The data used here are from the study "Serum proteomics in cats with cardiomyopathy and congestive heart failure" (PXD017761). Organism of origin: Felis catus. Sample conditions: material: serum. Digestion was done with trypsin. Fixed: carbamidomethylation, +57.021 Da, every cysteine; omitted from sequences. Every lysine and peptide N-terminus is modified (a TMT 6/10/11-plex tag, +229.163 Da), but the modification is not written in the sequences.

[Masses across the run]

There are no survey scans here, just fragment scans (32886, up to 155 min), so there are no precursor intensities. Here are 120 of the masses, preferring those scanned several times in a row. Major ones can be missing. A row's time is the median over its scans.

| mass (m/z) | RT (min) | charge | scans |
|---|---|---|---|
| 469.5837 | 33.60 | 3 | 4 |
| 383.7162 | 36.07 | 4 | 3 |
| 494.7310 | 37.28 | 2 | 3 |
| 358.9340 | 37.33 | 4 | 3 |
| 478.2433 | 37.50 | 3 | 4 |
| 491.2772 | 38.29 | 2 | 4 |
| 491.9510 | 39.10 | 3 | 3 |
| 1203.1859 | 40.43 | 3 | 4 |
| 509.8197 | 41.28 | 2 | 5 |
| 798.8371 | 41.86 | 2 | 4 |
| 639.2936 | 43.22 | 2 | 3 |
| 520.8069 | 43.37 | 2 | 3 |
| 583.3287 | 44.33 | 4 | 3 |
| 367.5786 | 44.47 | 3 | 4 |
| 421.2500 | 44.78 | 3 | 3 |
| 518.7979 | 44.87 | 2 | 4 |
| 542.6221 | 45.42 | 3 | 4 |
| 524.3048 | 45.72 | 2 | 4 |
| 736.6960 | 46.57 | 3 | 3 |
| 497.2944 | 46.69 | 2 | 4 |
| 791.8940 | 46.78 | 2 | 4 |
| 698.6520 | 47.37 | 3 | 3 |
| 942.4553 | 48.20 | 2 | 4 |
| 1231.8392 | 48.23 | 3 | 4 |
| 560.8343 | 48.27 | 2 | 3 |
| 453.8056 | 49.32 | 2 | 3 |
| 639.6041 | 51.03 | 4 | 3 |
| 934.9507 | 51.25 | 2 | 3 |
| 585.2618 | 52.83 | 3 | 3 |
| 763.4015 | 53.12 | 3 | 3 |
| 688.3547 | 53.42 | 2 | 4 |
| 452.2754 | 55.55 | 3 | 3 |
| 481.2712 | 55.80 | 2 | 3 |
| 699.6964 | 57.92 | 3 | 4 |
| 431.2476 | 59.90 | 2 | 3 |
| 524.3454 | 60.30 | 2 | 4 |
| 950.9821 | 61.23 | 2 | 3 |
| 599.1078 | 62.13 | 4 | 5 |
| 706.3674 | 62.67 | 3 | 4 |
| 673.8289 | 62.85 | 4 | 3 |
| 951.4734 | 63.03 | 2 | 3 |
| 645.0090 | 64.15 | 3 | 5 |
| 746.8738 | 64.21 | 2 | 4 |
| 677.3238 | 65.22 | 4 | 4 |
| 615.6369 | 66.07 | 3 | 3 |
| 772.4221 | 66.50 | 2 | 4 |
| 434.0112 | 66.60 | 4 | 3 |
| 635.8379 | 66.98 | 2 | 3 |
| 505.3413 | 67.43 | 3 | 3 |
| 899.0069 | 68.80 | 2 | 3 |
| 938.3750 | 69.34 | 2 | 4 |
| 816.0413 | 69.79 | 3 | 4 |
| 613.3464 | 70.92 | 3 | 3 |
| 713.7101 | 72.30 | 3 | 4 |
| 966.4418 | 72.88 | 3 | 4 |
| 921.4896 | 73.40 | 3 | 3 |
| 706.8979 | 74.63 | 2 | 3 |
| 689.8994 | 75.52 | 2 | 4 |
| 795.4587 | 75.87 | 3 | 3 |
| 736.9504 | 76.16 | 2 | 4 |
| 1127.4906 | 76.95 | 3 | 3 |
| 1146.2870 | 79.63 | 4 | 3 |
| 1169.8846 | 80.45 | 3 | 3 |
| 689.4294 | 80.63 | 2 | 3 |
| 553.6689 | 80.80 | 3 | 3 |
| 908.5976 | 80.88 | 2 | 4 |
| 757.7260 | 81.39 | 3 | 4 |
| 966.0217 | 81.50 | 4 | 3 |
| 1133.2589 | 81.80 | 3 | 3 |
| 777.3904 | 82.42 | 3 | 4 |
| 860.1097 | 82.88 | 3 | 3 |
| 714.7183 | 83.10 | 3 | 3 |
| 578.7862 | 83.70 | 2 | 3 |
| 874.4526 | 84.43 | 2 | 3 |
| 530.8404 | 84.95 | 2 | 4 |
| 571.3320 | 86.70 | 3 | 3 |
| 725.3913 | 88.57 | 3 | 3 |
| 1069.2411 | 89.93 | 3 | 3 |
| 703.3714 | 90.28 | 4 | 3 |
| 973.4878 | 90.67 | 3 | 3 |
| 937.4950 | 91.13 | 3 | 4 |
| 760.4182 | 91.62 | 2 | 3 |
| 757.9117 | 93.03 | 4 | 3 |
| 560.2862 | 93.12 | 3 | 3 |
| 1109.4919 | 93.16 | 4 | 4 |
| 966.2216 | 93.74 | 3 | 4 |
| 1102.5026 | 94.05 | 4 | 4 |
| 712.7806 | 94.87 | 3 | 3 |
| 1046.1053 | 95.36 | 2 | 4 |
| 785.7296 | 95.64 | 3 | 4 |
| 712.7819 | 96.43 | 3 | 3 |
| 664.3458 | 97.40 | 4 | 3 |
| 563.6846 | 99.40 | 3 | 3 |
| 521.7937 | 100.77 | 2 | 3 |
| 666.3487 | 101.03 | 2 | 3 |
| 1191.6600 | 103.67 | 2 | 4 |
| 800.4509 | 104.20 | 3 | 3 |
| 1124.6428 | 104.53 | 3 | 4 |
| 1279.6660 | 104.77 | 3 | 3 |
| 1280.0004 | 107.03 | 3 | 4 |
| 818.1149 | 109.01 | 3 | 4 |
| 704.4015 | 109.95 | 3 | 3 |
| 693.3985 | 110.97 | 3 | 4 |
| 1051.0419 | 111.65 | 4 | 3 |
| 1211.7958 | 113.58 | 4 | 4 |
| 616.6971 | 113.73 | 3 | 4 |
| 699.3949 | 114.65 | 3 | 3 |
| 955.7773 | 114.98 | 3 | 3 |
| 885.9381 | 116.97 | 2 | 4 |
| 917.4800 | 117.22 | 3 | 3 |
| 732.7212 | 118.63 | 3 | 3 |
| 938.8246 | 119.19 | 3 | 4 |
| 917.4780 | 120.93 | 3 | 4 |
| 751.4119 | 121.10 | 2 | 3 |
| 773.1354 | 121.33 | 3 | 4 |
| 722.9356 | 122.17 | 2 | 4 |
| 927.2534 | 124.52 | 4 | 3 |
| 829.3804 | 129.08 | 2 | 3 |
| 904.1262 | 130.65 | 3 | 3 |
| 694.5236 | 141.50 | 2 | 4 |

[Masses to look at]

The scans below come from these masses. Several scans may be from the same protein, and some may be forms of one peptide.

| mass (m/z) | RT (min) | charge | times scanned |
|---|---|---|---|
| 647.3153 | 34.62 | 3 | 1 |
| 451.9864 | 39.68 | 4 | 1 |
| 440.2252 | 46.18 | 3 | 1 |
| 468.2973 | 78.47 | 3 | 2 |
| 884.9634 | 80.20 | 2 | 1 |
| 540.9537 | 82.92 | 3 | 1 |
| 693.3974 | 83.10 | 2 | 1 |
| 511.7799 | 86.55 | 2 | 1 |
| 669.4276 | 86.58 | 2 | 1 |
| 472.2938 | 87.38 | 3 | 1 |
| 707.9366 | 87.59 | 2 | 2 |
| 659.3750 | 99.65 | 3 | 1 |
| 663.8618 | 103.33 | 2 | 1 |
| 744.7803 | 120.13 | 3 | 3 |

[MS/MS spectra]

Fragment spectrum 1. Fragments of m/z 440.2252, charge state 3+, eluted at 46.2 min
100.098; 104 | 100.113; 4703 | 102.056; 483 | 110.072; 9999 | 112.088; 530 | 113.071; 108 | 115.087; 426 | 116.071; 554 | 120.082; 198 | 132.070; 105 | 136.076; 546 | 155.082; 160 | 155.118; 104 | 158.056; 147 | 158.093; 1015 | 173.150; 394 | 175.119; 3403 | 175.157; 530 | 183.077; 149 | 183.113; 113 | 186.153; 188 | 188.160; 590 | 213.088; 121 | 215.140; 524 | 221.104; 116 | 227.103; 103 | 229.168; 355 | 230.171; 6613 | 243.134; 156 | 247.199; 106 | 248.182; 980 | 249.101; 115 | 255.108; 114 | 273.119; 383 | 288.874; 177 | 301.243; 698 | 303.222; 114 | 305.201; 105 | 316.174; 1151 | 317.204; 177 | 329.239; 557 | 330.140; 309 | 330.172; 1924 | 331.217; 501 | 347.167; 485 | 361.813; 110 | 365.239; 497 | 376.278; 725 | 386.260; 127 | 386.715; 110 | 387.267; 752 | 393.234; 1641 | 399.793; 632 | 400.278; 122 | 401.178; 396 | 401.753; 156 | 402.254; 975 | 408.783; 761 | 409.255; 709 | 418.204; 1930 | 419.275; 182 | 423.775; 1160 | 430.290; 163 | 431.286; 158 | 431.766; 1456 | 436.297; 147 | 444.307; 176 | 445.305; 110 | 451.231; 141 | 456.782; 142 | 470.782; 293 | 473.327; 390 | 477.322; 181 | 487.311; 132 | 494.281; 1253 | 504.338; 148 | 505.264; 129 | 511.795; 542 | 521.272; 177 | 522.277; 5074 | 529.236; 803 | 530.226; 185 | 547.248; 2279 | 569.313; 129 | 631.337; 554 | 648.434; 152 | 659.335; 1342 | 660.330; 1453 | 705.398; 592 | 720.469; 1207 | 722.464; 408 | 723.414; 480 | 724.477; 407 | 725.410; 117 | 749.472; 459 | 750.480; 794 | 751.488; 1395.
Matches:
1. YEHLEAGDR | confident, 99%
Source protein: HGF activator (HGFAC, A0ABI7Z6V4)
Peak assignments: y(1) = 175.119 | y(3) = 347.167 | y(4) = 418.204 | y(5) = 547.248 | y(6) = 660.330 | b(1) = 393.234 | b(2) = 522.277 | b(3) = 659.335 | b(3)^2+ = 330.172 | b(4)^2+ = 386.715 | b(5)^2+ = 451.231 | y(1)-NH3 = 158.093 | y(2)-NH3 = 273.119 | y(3)-NH3 = 330.140 | y(4)-NH3 = 401.178 | y(5)-H2O = 529.236 | y(5)-NH3 = 530.226 | a(1) = 365.239 | a(2) = 494.281 | a(3) = 631.337 | internal LE-CO = 215.140 | internal LE = 243.134 | imm(E) = 102.056 | imm(H) = 110.072 | imm(R-NH3) = 112.088 | imm(Y) = 136.076 | whole tag = 230.171

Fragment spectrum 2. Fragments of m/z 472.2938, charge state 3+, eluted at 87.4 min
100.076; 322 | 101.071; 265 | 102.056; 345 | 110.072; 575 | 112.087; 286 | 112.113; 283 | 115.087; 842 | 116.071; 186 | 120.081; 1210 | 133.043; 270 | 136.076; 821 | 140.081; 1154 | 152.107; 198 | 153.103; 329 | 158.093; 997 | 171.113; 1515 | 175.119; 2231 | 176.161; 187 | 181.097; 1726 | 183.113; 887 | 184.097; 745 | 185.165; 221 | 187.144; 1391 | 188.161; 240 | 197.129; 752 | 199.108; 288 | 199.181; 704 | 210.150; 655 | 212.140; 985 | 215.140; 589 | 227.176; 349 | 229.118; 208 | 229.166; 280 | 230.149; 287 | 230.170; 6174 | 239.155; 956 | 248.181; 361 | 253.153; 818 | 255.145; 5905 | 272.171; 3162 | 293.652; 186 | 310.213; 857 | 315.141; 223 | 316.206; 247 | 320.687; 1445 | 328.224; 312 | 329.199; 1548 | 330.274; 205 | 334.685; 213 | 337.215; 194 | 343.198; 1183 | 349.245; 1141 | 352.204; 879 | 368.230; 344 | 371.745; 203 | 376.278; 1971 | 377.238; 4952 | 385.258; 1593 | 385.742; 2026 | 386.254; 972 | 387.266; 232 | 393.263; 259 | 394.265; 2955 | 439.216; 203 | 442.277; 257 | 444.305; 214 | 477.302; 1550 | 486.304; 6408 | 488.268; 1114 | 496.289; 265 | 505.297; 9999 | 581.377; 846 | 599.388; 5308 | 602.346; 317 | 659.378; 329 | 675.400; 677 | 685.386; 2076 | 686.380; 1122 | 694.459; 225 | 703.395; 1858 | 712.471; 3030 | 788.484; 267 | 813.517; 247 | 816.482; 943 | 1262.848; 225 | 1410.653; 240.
Matches:
1. FQPTLLTLPR | confident, 99%
Source protein: Serpin domain-containing protein (SERPING1, A0ABI7Y7Z6)
Peak assignments: y(1) = 175.119 | y(2) = 272.171 | y(3) = 385.258 | y(4) = 486.304 | y(5) = 599.388 | y(6) = 712.471 | y(7) = 813.517 | b(1) = 377.238 | b(2) = 505.297 | b(3) = 602.346 | b(4) = 703.395 | b(5) = 816.482 | y(1)-NH3 = 158.093 | y(2)-NH3 = 255.145 | y(3)-NH3 = 368.230 | y(5)-H2O = 581.377 | y(6)-H2O = 694.459 | b(2)-NH3 = 488.268 | b(4)-H2O = 685.386 | a(1) = 349.245 | a(2) = 477.302 | a(4) = 675.400 | a(5) = 788.484 | internal PT-CO = 171.113 | internal PT-H2O = 181.097 | internal TL-CO = 187.144 | internal TL-H2O = 197.129 | internal PT = 199.108 | internal LL-CO = 199.181 | internal TL = 215.140 | internal LL = 227.176 | internal TLL-H2O = 310.213 | internal TLL = 328.224 | imm(Q) = 101.071 | imm(R-NH3) = 112.087 | imm(F) = 120.081 | whole tag = 230.170

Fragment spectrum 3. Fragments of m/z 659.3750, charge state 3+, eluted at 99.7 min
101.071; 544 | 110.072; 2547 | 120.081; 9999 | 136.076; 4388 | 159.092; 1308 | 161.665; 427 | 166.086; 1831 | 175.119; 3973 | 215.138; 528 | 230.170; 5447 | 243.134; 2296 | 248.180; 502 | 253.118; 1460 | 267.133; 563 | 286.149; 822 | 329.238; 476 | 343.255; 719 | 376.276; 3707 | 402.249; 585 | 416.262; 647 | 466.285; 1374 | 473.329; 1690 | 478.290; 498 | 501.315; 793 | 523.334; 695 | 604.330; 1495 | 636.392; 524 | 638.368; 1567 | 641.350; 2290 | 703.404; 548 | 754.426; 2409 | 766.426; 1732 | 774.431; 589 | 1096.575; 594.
Matches:
1. FTYLINDIQHVINR as its M+1 isotope | confident, 99%
Source protein: Vitellogenin domain-containing protein (APOB, A0ABI7X5H2)
Peak assignments: y(1) = 175.119 | y(3) = 402.249 | y(4) = 501.315 | y(5) = 638.368 | y(6) = 766.426 | b(2) = 478.290 | b(3) = 641.350 | b(4) = 754.426 | b(7) = 1096.575 | imm(Q) = 101.071 | imm(H) = 110.072 | imm(F) = 120.081 | imm(Y) = 136.076 | whole tag = 230.170

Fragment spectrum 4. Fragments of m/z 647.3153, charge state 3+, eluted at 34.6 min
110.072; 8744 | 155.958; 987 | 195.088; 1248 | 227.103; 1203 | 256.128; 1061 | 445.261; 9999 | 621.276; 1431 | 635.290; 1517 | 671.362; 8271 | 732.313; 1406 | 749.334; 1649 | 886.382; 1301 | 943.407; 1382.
Matches:
1. SQPEPASAGHQTCGQR | probable, 90%
Source protein: HGF activator (HGFAC, A0ABI7Z6V4)
Peak assignments: y(5) = 621.276 | y(6) = 749.334 | y(7) = 886.382 | y(8) = 943.407 | y(12)^2+ = 635.290 | b(2) = 445.261 | b(4) = 671.362 | y(6)-NH3 = 732.313 | internal GH = 195.088 | internal PE = 227.103 | internal PAS = 256.128 | imm(H) = 110.072

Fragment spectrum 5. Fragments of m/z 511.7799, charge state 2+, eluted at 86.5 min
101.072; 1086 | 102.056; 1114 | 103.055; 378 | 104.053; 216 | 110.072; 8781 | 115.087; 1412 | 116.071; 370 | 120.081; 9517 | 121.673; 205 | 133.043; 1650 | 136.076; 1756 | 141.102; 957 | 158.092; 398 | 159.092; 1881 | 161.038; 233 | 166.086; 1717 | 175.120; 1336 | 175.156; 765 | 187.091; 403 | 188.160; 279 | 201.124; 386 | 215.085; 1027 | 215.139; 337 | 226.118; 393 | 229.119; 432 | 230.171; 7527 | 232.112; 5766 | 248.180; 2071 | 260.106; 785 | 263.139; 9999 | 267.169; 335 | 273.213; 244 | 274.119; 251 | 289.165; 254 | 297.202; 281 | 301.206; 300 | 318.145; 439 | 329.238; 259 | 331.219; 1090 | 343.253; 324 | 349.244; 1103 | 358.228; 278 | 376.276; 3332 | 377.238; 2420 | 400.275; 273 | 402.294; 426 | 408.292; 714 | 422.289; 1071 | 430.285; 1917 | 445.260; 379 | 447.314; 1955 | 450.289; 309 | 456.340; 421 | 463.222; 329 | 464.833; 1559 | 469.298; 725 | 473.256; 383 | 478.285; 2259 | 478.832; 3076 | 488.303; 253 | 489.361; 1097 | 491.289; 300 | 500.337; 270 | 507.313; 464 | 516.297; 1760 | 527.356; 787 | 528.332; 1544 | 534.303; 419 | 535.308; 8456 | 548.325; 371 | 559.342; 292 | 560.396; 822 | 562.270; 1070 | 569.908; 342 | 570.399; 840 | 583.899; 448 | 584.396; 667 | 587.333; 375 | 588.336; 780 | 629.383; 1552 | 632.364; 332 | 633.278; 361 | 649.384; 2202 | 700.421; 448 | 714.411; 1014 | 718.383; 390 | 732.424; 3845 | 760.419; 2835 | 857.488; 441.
Matches:
1. FTGPQPF | probable, 95%
Source protein: Thrombospondin 1 (THBS1, A0ABI7YQD1)
Peak assignments: y(1) = 166.086 | y(2) = 263.139 | b(1) = 377.238 | b(2) = 478.285 | b(3) = 535.308 | b(4) = 632.364 | b(5) = 760.419 | a(1) = 349.244 | a(2) = 450.289 | a(3) = 507.313 | a(5) = 732.424 | imm(Q) = 101.072 | imm(F) = 120.081 | whole tag = 230.171

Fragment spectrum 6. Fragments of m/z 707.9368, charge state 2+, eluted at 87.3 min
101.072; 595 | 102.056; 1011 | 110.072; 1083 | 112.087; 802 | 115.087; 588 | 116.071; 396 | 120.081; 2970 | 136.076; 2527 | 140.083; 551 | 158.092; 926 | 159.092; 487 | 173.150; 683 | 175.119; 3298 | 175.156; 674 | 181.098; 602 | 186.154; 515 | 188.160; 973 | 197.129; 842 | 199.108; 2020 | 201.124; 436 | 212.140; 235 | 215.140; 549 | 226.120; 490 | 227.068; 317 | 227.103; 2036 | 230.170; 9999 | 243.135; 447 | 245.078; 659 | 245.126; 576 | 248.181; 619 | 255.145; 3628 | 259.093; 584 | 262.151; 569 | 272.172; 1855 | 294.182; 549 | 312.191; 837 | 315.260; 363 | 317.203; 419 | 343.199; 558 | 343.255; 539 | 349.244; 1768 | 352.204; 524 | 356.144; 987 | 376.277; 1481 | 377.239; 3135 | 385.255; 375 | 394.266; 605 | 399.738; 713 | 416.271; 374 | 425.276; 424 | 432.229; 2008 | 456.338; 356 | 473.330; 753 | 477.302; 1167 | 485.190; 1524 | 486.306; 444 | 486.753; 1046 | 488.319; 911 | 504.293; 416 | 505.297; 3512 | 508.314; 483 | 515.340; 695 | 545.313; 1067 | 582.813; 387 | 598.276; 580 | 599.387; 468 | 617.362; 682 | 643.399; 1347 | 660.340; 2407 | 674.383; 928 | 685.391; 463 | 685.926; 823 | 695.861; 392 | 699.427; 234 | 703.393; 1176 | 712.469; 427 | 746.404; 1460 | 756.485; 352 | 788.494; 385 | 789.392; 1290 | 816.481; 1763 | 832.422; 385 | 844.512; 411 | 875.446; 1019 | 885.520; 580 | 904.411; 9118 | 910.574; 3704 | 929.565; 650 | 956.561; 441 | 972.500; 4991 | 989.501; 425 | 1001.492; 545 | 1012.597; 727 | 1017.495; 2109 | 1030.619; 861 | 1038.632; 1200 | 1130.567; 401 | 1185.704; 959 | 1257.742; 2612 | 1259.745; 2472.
Same neutral mass as scan 2, in a different charge state and at about the same time. The peaks in common include scan 2's b(4), b(5), y(1), y(2), y(3), y(4), y(5) and y(6).
Matches:
1. FQPTLLTLPR | confident, 99%
Source protein: Serpin domain-containing protein (SERPING1, A0ABI7Y7Z6)
Peak assignments: y(1) = 175.119 | y(2) = 272.172 | y(3) = 385.255 | y(4) = 486.306 | y(5) = 599.387 | y(6) = 712.469 | y(8) = 910.574 | y(9) = 1038.632 | b(1) = 377.239 | b(2) = 505.297 | b(4) = 703.393 | b(5) = 816.481 | b(6) = 929.565 | b(7) = 1030.619 | y(1)-NH3 = 158.092 | y(2)-NH3 = 255.145 | b(4)-H2O = 685.391 | b(7)-H2O = 1012.597 | a(1) = 349.244 | a(2) = 477.302 | p-NH3^2+ = 699.427 | internal PTL-H2O = 294.182 | internal PTL = 312.191 | internal PTLL = 425.276 | imm(Q) = 101.072 | imm(R-NH3) = 112.087 | imm(F) = 120.081 | whole tag = 230.170

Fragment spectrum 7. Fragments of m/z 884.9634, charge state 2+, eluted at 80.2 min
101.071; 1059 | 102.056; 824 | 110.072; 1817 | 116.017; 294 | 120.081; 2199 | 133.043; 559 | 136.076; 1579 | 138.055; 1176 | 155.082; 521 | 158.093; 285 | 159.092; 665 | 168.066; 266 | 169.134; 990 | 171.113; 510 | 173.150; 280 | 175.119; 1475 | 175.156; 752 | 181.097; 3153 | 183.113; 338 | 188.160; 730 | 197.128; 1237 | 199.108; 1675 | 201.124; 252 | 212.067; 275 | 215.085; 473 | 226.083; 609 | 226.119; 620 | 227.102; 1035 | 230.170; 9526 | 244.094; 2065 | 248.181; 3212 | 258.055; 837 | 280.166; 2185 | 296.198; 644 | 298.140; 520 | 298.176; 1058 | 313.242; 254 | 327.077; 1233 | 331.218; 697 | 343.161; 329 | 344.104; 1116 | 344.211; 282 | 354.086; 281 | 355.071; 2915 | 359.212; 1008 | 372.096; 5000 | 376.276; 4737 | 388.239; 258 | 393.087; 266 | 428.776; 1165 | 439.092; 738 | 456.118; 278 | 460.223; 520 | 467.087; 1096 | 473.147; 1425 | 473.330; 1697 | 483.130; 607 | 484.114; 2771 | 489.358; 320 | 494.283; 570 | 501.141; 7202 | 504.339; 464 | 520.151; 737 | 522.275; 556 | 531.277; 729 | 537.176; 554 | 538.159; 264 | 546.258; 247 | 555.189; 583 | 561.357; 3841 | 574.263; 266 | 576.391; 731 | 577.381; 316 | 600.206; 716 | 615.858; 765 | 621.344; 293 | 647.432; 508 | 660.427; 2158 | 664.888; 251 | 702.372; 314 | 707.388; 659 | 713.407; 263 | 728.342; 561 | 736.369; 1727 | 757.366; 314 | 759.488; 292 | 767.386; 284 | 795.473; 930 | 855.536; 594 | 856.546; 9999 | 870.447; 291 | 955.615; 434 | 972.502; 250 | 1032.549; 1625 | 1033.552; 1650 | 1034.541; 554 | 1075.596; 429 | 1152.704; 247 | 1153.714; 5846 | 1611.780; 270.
Matches:
1. EYVDPTVVSWTSR as its M+1 isotope | unlikely, 30%
Source protein: Vitellogenin domain-containing protein (APOB, A0ABI7X5H2), if the peptide is right
Peak assignments: y(1) = 175.119 | y(9) = 1032.549 | b(1) = 359.212 | b(2) = 522.275 | b(3) = 621.344 | b(4) = 736.369 | b(7) = 1033.552 | y(1)-NH3 = 158.093 | a(1) = 331.218 | a(2) = 494.283 | imm(E) = 102.056 | imm(Y) = 136.076 | imm(W) = 159.092 | whole tag = 230.170

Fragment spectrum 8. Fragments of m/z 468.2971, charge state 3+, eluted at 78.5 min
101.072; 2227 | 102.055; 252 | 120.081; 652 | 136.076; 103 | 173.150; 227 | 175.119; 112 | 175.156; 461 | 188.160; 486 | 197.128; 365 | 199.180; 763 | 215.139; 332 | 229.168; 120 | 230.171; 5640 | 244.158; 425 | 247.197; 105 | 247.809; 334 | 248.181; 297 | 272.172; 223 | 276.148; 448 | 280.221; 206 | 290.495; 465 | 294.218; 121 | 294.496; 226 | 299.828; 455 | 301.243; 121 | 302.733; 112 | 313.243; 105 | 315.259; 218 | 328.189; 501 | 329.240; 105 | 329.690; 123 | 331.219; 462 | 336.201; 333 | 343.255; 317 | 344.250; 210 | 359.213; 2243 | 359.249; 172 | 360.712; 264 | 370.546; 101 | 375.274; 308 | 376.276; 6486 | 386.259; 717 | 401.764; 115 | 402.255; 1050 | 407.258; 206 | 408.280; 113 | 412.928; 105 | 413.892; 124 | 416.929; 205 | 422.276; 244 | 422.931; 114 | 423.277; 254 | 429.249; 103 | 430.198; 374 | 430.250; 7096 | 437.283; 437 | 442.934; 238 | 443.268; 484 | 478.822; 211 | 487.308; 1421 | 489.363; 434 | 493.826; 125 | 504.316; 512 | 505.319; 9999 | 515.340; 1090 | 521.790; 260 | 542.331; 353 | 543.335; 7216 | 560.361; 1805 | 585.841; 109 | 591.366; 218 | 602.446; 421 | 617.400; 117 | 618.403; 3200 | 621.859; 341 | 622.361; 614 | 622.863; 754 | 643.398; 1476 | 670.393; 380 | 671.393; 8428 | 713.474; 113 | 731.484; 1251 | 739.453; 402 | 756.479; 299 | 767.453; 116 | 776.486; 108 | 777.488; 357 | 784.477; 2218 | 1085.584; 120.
Matches:
1. GAEALLLEK as its M+1 isotope | possible, 55%
2. EQLAIELK as its M+1 isotope | possible, 40%
Different peptides fit this precursor.
Source protein: PH domain-containing protein (MPRIP, A0ABI7YER9), if the peptide is right
Peak assignments for the first candidate: y(1) = 376.276 | y(2) = 505.319 | y(3) = 618.403 | y(4) = 731.484 | b(5) = 671.393 | b(6) = 784.477 | y(1)-NH3 = 359.249 | y(2)-H2O = 487.308 | y(2)-H2O^2+ = 244.158 | y(4)-H2O = 713.474 | a(5) = 643.398 | a(6) = 756.479 | imm(E) = 102.055 | whole tag = 230.171

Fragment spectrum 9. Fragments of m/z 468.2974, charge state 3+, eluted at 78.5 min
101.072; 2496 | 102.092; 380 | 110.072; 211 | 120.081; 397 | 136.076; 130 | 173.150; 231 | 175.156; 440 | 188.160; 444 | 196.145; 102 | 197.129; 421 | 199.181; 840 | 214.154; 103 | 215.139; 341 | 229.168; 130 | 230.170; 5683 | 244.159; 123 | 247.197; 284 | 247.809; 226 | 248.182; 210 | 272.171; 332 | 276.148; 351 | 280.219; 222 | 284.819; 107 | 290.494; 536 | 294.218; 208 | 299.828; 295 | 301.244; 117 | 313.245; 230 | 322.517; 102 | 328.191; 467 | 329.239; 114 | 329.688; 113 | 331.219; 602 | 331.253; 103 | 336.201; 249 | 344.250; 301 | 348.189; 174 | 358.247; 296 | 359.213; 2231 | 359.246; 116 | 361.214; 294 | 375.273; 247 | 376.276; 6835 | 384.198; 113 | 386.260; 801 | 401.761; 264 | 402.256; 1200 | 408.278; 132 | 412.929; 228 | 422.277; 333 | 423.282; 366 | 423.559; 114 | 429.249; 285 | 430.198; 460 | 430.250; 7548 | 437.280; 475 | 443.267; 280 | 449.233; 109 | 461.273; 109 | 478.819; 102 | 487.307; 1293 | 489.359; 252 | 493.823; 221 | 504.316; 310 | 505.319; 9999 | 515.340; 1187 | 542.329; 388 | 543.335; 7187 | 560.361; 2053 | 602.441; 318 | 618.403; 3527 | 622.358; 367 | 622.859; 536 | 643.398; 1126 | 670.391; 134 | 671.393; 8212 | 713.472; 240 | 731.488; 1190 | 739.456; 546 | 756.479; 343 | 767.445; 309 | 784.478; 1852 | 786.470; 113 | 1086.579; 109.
Matches:
1. GAEALLLEK as its M+1 isotope | likely, 80%
2. EQLAIELK as its M+1 isotope | unlikely, 15%
Different peptides fit this precursor.
Source protein: PH domain-containing protein (MPRIP, A0ABI7YER9), if the peptide is right
Peak assignments for the first candidate: y(1) = 376.276 | y(2) = 505.319 | y(3) = 618.403 | y(4) = 731.488 | b(5) = 671.393 | b(6) = 784.478 | y(1)-NH3 = 359.246 | y(2)-H2O = 487.307 | y(2)-H2O^2+ = 244.159 | y(4)-H2O = 713.472 | a(5) = 643.398 | a(6) = 756.479 | whole tag = 230.170

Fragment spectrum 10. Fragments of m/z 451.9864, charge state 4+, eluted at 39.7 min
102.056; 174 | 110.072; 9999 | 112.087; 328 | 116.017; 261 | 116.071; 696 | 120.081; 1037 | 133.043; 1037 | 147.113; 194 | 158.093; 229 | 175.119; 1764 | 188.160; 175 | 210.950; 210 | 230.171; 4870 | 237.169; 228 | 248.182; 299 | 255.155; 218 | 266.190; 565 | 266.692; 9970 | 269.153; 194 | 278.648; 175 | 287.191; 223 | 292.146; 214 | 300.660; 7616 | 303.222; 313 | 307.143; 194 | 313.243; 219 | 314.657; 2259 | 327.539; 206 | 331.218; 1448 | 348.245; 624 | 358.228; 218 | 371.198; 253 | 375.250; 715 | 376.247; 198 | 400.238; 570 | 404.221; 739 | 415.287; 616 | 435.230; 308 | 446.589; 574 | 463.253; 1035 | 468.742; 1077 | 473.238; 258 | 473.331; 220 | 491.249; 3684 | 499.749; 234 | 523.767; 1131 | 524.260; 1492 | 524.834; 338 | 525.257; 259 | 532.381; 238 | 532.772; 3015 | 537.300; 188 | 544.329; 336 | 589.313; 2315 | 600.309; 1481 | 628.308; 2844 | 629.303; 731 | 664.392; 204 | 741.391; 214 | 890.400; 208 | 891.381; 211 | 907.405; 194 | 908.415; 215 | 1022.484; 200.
Matches:
1. TCHIQECDKR | confident, 99%
Source protein: Thrombospondin 1 (THBS1, A0ABI7YQD1)
Peak assignments: y(1) = 175.119 | y(2) = 532.381 | y(2)^2+ = 266.692 | y(4)^2+ = 404.221 | y(5)^2+ = 468.742 | y(6)^2+ = 532.772 | y(7)^2+ = 589.313 | b(1) = 331.218 | b(2) = 491.249 | b(3) = 628.308 | b(3)^2+ = 314.657 | b(4) = 741.391 | b(4)^2+ = 371.198 | b(5)^2+ = 435.230 | b(6)^2+ = 499.749 | y(1)-NH3 = 158.093 | y(6)-H2O^2+ = 523.767 | y(6)-NH3^2+ = 524.260 | b(2)-H2O = 473.238 | a(1) = 303.222 | a(2) = 463.253 | a(3) = 600.309 | imm(E) = 102.056 | imm(H) = 110.072 | imm(R-NH3) = 112.087 | imm(C(cam)) = 133.043 | whole tag = 230.171

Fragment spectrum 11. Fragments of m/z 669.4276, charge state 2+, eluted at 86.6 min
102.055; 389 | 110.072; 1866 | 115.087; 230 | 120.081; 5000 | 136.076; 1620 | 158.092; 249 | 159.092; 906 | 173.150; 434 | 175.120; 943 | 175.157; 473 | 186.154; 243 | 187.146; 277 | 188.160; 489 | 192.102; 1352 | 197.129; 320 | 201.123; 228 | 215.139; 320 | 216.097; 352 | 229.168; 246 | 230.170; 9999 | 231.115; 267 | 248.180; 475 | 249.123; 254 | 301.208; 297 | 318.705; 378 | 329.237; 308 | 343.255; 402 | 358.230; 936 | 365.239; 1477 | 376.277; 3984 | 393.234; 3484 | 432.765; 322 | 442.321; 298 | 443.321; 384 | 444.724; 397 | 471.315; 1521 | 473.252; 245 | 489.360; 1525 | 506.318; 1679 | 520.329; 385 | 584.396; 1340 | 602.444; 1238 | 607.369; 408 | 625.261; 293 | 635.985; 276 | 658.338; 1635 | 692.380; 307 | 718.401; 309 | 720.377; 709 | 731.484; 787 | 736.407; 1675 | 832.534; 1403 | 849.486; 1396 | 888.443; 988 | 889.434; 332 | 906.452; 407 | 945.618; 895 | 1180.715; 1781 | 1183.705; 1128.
Matches:
1. YITELLK | confident, 99%
Source protein: Vitellogenin domain-containing protein (APOB, A0ABI7X5H2)
Peak assignments: y(1) = 376.277 | y(2) = 489.360 | y(3) = 602.444 | y(4) = 731.484 | y(5) = 832.534 | y(6) = 945.618 | b(1) = 393.234 | b(2) = 506.318 | b(3) = 607.369 | b(4) = 736.407 | b(5) = 849.486 | b(4)-H2O = 718.401 | a(1) = 365.239 | imm(E) = 102.055 | imm(Y) = 136.076 | whole tag = 230.170

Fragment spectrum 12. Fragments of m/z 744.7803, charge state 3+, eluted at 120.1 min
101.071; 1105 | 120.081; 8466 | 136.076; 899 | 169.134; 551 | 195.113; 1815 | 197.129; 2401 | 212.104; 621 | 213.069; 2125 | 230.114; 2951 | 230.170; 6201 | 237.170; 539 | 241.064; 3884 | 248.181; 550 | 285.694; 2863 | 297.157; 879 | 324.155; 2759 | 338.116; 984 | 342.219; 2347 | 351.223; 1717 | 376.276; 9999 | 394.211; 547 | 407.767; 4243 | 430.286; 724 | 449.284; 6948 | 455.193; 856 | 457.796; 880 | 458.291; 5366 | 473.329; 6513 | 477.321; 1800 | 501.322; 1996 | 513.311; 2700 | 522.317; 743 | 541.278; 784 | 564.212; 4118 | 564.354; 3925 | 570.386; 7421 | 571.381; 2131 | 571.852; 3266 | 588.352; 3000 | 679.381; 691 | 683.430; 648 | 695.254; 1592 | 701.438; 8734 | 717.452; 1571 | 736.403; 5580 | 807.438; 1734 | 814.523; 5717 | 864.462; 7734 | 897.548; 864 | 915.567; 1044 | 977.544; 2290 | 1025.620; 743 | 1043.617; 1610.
Matches:
1. SIASLLTQVLLGAGDSTK | confident, 99%
Source protein: Serpin domain-containing protein (SERPING1, A0ABI7Y7Z6)
Peak assignments: y(1) = 376.276 | y(2) = 477.321 | y(3) = 564.354 | y(4) = 679.381 | y(5) = 736.403 | y(6) = 807.438 | y(7) = 864.462 | y(8) = 977.544 | b(2) = 430.286 | b(3) = 501.322 | b(4) = 588.352 | b(5) = 701.438 | b(6) = 814.523 | b(7) = 915.567 | b(8) = 1043.617 | b(5)-H2O = 683.430 | b(8)-H2O = 1025.620 | a(3) = 473.329 | internal TQ-H2O = 212.104 | internal TQ = 230.114 | imm(Q) = 101.071 | whole tag = 230.170

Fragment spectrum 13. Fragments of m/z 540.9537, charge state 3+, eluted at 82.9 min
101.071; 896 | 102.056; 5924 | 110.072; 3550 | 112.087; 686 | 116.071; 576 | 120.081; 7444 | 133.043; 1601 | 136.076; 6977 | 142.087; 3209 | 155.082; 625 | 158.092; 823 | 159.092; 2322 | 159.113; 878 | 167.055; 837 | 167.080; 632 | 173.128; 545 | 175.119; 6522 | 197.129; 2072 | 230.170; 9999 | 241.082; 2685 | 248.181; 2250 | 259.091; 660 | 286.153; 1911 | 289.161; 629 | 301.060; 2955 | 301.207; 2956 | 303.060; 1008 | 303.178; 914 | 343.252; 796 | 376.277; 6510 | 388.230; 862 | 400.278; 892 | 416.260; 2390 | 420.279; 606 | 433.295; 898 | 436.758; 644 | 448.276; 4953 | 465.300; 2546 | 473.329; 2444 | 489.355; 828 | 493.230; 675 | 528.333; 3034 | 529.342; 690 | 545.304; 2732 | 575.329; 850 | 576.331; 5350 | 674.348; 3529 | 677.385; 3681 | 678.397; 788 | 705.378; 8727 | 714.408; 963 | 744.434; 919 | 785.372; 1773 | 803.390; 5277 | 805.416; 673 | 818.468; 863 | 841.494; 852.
Matches:
1. AFQEIEEEIQR | confident, 99%
Source protein: Vitellogenin domain-containing protein (APOB, A0ABI7X5H2)
Peak assignments: y(1) = 175.119 | y(2) = 303.178 | y(3) = 416.260 | y(4) = 545.304 | y(5) = 674.348 | y(6) = 803.390 | b(1) = 301.207 | b(2) = 448.276 | b(3) = 576.331 | b(4) = 705.378 | b(5) = 818.468 | y(1)-NH3 = 158.092 | y(2)-NH3 = 286.153 | y(6)-H2O = 785.372 | a(2) = 420.279 | a(4) = 677.385 | internal EE-H2O = 241.082 | internal EE = 259.091 | imm(Q) = 101.071 | imm(E) = 102.056 | imm(R-NH3) = 112.087 | imm(F) = 120.081 | whole tag = 230.170

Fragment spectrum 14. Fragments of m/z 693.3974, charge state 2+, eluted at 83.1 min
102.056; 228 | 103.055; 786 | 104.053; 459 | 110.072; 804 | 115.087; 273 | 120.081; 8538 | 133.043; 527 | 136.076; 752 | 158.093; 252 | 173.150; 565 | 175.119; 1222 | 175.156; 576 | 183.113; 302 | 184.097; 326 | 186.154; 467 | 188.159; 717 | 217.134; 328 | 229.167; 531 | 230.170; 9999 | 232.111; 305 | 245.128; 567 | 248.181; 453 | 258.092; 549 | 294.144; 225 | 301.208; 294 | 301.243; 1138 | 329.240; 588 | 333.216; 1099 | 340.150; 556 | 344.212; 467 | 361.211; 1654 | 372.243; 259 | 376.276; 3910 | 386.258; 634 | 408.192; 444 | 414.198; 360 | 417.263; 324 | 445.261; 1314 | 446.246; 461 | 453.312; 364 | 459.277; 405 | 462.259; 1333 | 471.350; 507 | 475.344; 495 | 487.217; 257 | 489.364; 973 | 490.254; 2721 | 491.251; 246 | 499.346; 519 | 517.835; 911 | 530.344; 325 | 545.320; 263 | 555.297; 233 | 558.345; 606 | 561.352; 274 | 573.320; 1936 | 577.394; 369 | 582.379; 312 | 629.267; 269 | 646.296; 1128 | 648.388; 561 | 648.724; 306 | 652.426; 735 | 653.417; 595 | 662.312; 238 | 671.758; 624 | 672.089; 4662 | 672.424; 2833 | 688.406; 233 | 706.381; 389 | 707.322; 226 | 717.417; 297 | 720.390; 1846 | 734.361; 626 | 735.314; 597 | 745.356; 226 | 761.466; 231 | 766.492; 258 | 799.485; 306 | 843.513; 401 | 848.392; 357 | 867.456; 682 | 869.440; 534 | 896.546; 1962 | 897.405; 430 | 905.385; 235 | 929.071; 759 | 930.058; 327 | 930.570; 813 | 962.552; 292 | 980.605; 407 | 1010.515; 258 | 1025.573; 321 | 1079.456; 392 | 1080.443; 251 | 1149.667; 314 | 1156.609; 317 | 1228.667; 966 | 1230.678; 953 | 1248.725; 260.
Matches:
1. MEPFYLK | confident, 99%
Source protein: Serpin domain-containing protein (SERPING1, A0ABI7Y7Z6)
Peak assignments: y(1) = 376.276 | y(2) = 489.364 | y(3) = 652.426 | y(4) = 799.485 | y(5) = 896.546 | y(6) = 1025.573 | b(1) = 361.211 | b(2) = 490.254 | b(4) = 734.361 | b(6) = 1010.515 | y(2)-H2O = 471.350 | a(1) = 333.216 | a(2) = 462.259 | a(4) = 706.381 | internal PFY = 408.192 | imm(E) = 102.056 | imm(M) = 104.053 | imm(F) = 120.081 | imm(Y) = 136.076 | whole tag = 230.170

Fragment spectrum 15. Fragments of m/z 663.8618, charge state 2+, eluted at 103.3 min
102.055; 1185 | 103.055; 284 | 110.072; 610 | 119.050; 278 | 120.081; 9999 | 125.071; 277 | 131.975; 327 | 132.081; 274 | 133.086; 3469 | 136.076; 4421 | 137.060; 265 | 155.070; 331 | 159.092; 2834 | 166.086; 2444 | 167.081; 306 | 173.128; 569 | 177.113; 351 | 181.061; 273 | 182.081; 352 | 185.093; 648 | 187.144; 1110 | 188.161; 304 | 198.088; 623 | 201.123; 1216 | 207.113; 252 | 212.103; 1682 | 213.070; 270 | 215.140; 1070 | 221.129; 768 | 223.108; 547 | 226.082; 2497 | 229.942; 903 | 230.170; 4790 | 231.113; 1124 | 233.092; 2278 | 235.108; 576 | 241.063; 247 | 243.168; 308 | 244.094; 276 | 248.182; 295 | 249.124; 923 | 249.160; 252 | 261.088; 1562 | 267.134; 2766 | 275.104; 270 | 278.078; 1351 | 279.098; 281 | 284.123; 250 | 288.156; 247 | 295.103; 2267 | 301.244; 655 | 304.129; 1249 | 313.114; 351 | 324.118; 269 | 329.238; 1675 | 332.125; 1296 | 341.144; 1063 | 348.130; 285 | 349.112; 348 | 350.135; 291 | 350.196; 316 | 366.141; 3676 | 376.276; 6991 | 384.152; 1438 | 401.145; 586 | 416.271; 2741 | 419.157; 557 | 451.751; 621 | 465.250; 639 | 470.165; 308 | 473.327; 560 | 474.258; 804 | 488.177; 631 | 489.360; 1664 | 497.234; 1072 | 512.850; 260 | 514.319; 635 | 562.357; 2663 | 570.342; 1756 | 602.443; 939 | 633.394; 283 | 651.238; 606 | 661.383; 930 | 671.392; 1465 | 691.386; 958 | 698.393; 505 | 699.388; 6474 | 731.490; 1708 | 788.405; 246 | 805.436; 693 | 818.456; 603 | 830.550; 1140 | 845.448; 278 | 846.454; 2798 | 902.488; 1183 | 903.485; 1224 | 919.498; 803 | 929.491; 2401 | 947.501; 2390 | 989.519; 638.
Matches:
1. VSPGEFTITF | confident, 99%
Source protein: Vitellogenin domain-containing protein (APOB, A0ABI7X5H2)
Peak assignments: y(1) = 166.086 | y(2) = 267.134 | b(1) = 329.238 | b(2) = 416.271 | b(4) = 570.342 | b(5) = 699.388 | b(6) = 846.454 | b(7) = 947.501 | y(2)-H2O = 249.124 | b(7)-H2O = 929.491 | a(1) = 301.244 | a(5) = 671.392 | a(6) = 818.456 | internal PGE = 284.123 | imm(E) = 102.055 | imm(F) = 120.081 | whole tag = 230.170

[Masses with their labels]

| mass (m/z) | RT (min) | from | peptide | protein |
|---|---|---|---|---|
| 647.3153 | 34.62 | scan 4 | SQPEPASAGHQTCGQR | HGFAC |
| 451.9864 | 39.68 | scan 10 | TCHIQECDKR | THBS1 |
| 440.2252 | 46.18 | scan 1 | YEHLEAGDR | HGFAC |
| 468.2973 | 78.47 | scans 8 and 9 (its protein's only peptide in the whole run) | GAEALLLEK as its M+1 isotope (uncertain) | MPRIP, if the peptide is right (rests on one peptide) |
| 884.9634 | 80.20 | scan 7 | EYVDPTVVSWTSR as its M+1 isotope (only a guess) | APOB, if the peptide is right |
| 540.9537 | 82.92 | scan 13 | AFQEIEEEIQR | APOB |
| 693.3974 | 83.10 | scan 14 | MEPFYLK | SERPING1 |
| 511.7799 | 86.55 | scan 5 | FTGPQPF | THBS1 |
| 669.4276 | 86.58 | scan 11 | YITELLK | APOB |
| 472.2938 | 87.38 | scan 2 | FQPTLLTLPR | SERPING1 |
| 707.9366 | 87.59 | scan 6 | FQPTLLTLPR | SERPING1 |
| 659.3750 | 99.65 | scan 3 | FTYLINDIQHVINR as its M+1 isotope | APOB |
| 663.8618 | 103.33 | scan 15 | VSPGEFTITF | APOB |
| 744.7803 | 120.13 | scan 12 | SIASLLTQVLLGAGDSTK | SERPING1 |

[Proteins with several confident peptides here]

- Scans 1 and 4: 2 peptides of HGF activator (HGFAC, A0ABI7Z6V4). These scans cover residues 203-211 and 385-400 of its 658 residues.
- Scans 2, 6, 12 and 14: 3 peptides of Serpin domain-containing protein (SERPING1, A0ABI7Y7Z6). These scans cover residues 185-202, 322-328 and 403-412 of its 512 residues.
- Scans 3, 11, 13 and 15: 4 peptides of Vitellogenin domain-containing protein (APOB, A0ABI7X5H2). These scans cover residues 4186-4196, 4202-4215, 4410-4416 and 4432-4441 of its 4441 residues. Scan 7 may belong here too.
- Scans 5 and 10: 2 peptides of Thrombospondin 1 (THBS1, A0ABI7YQD1). These scans cover residues 422-431 and 624-630 of its 1170 residues.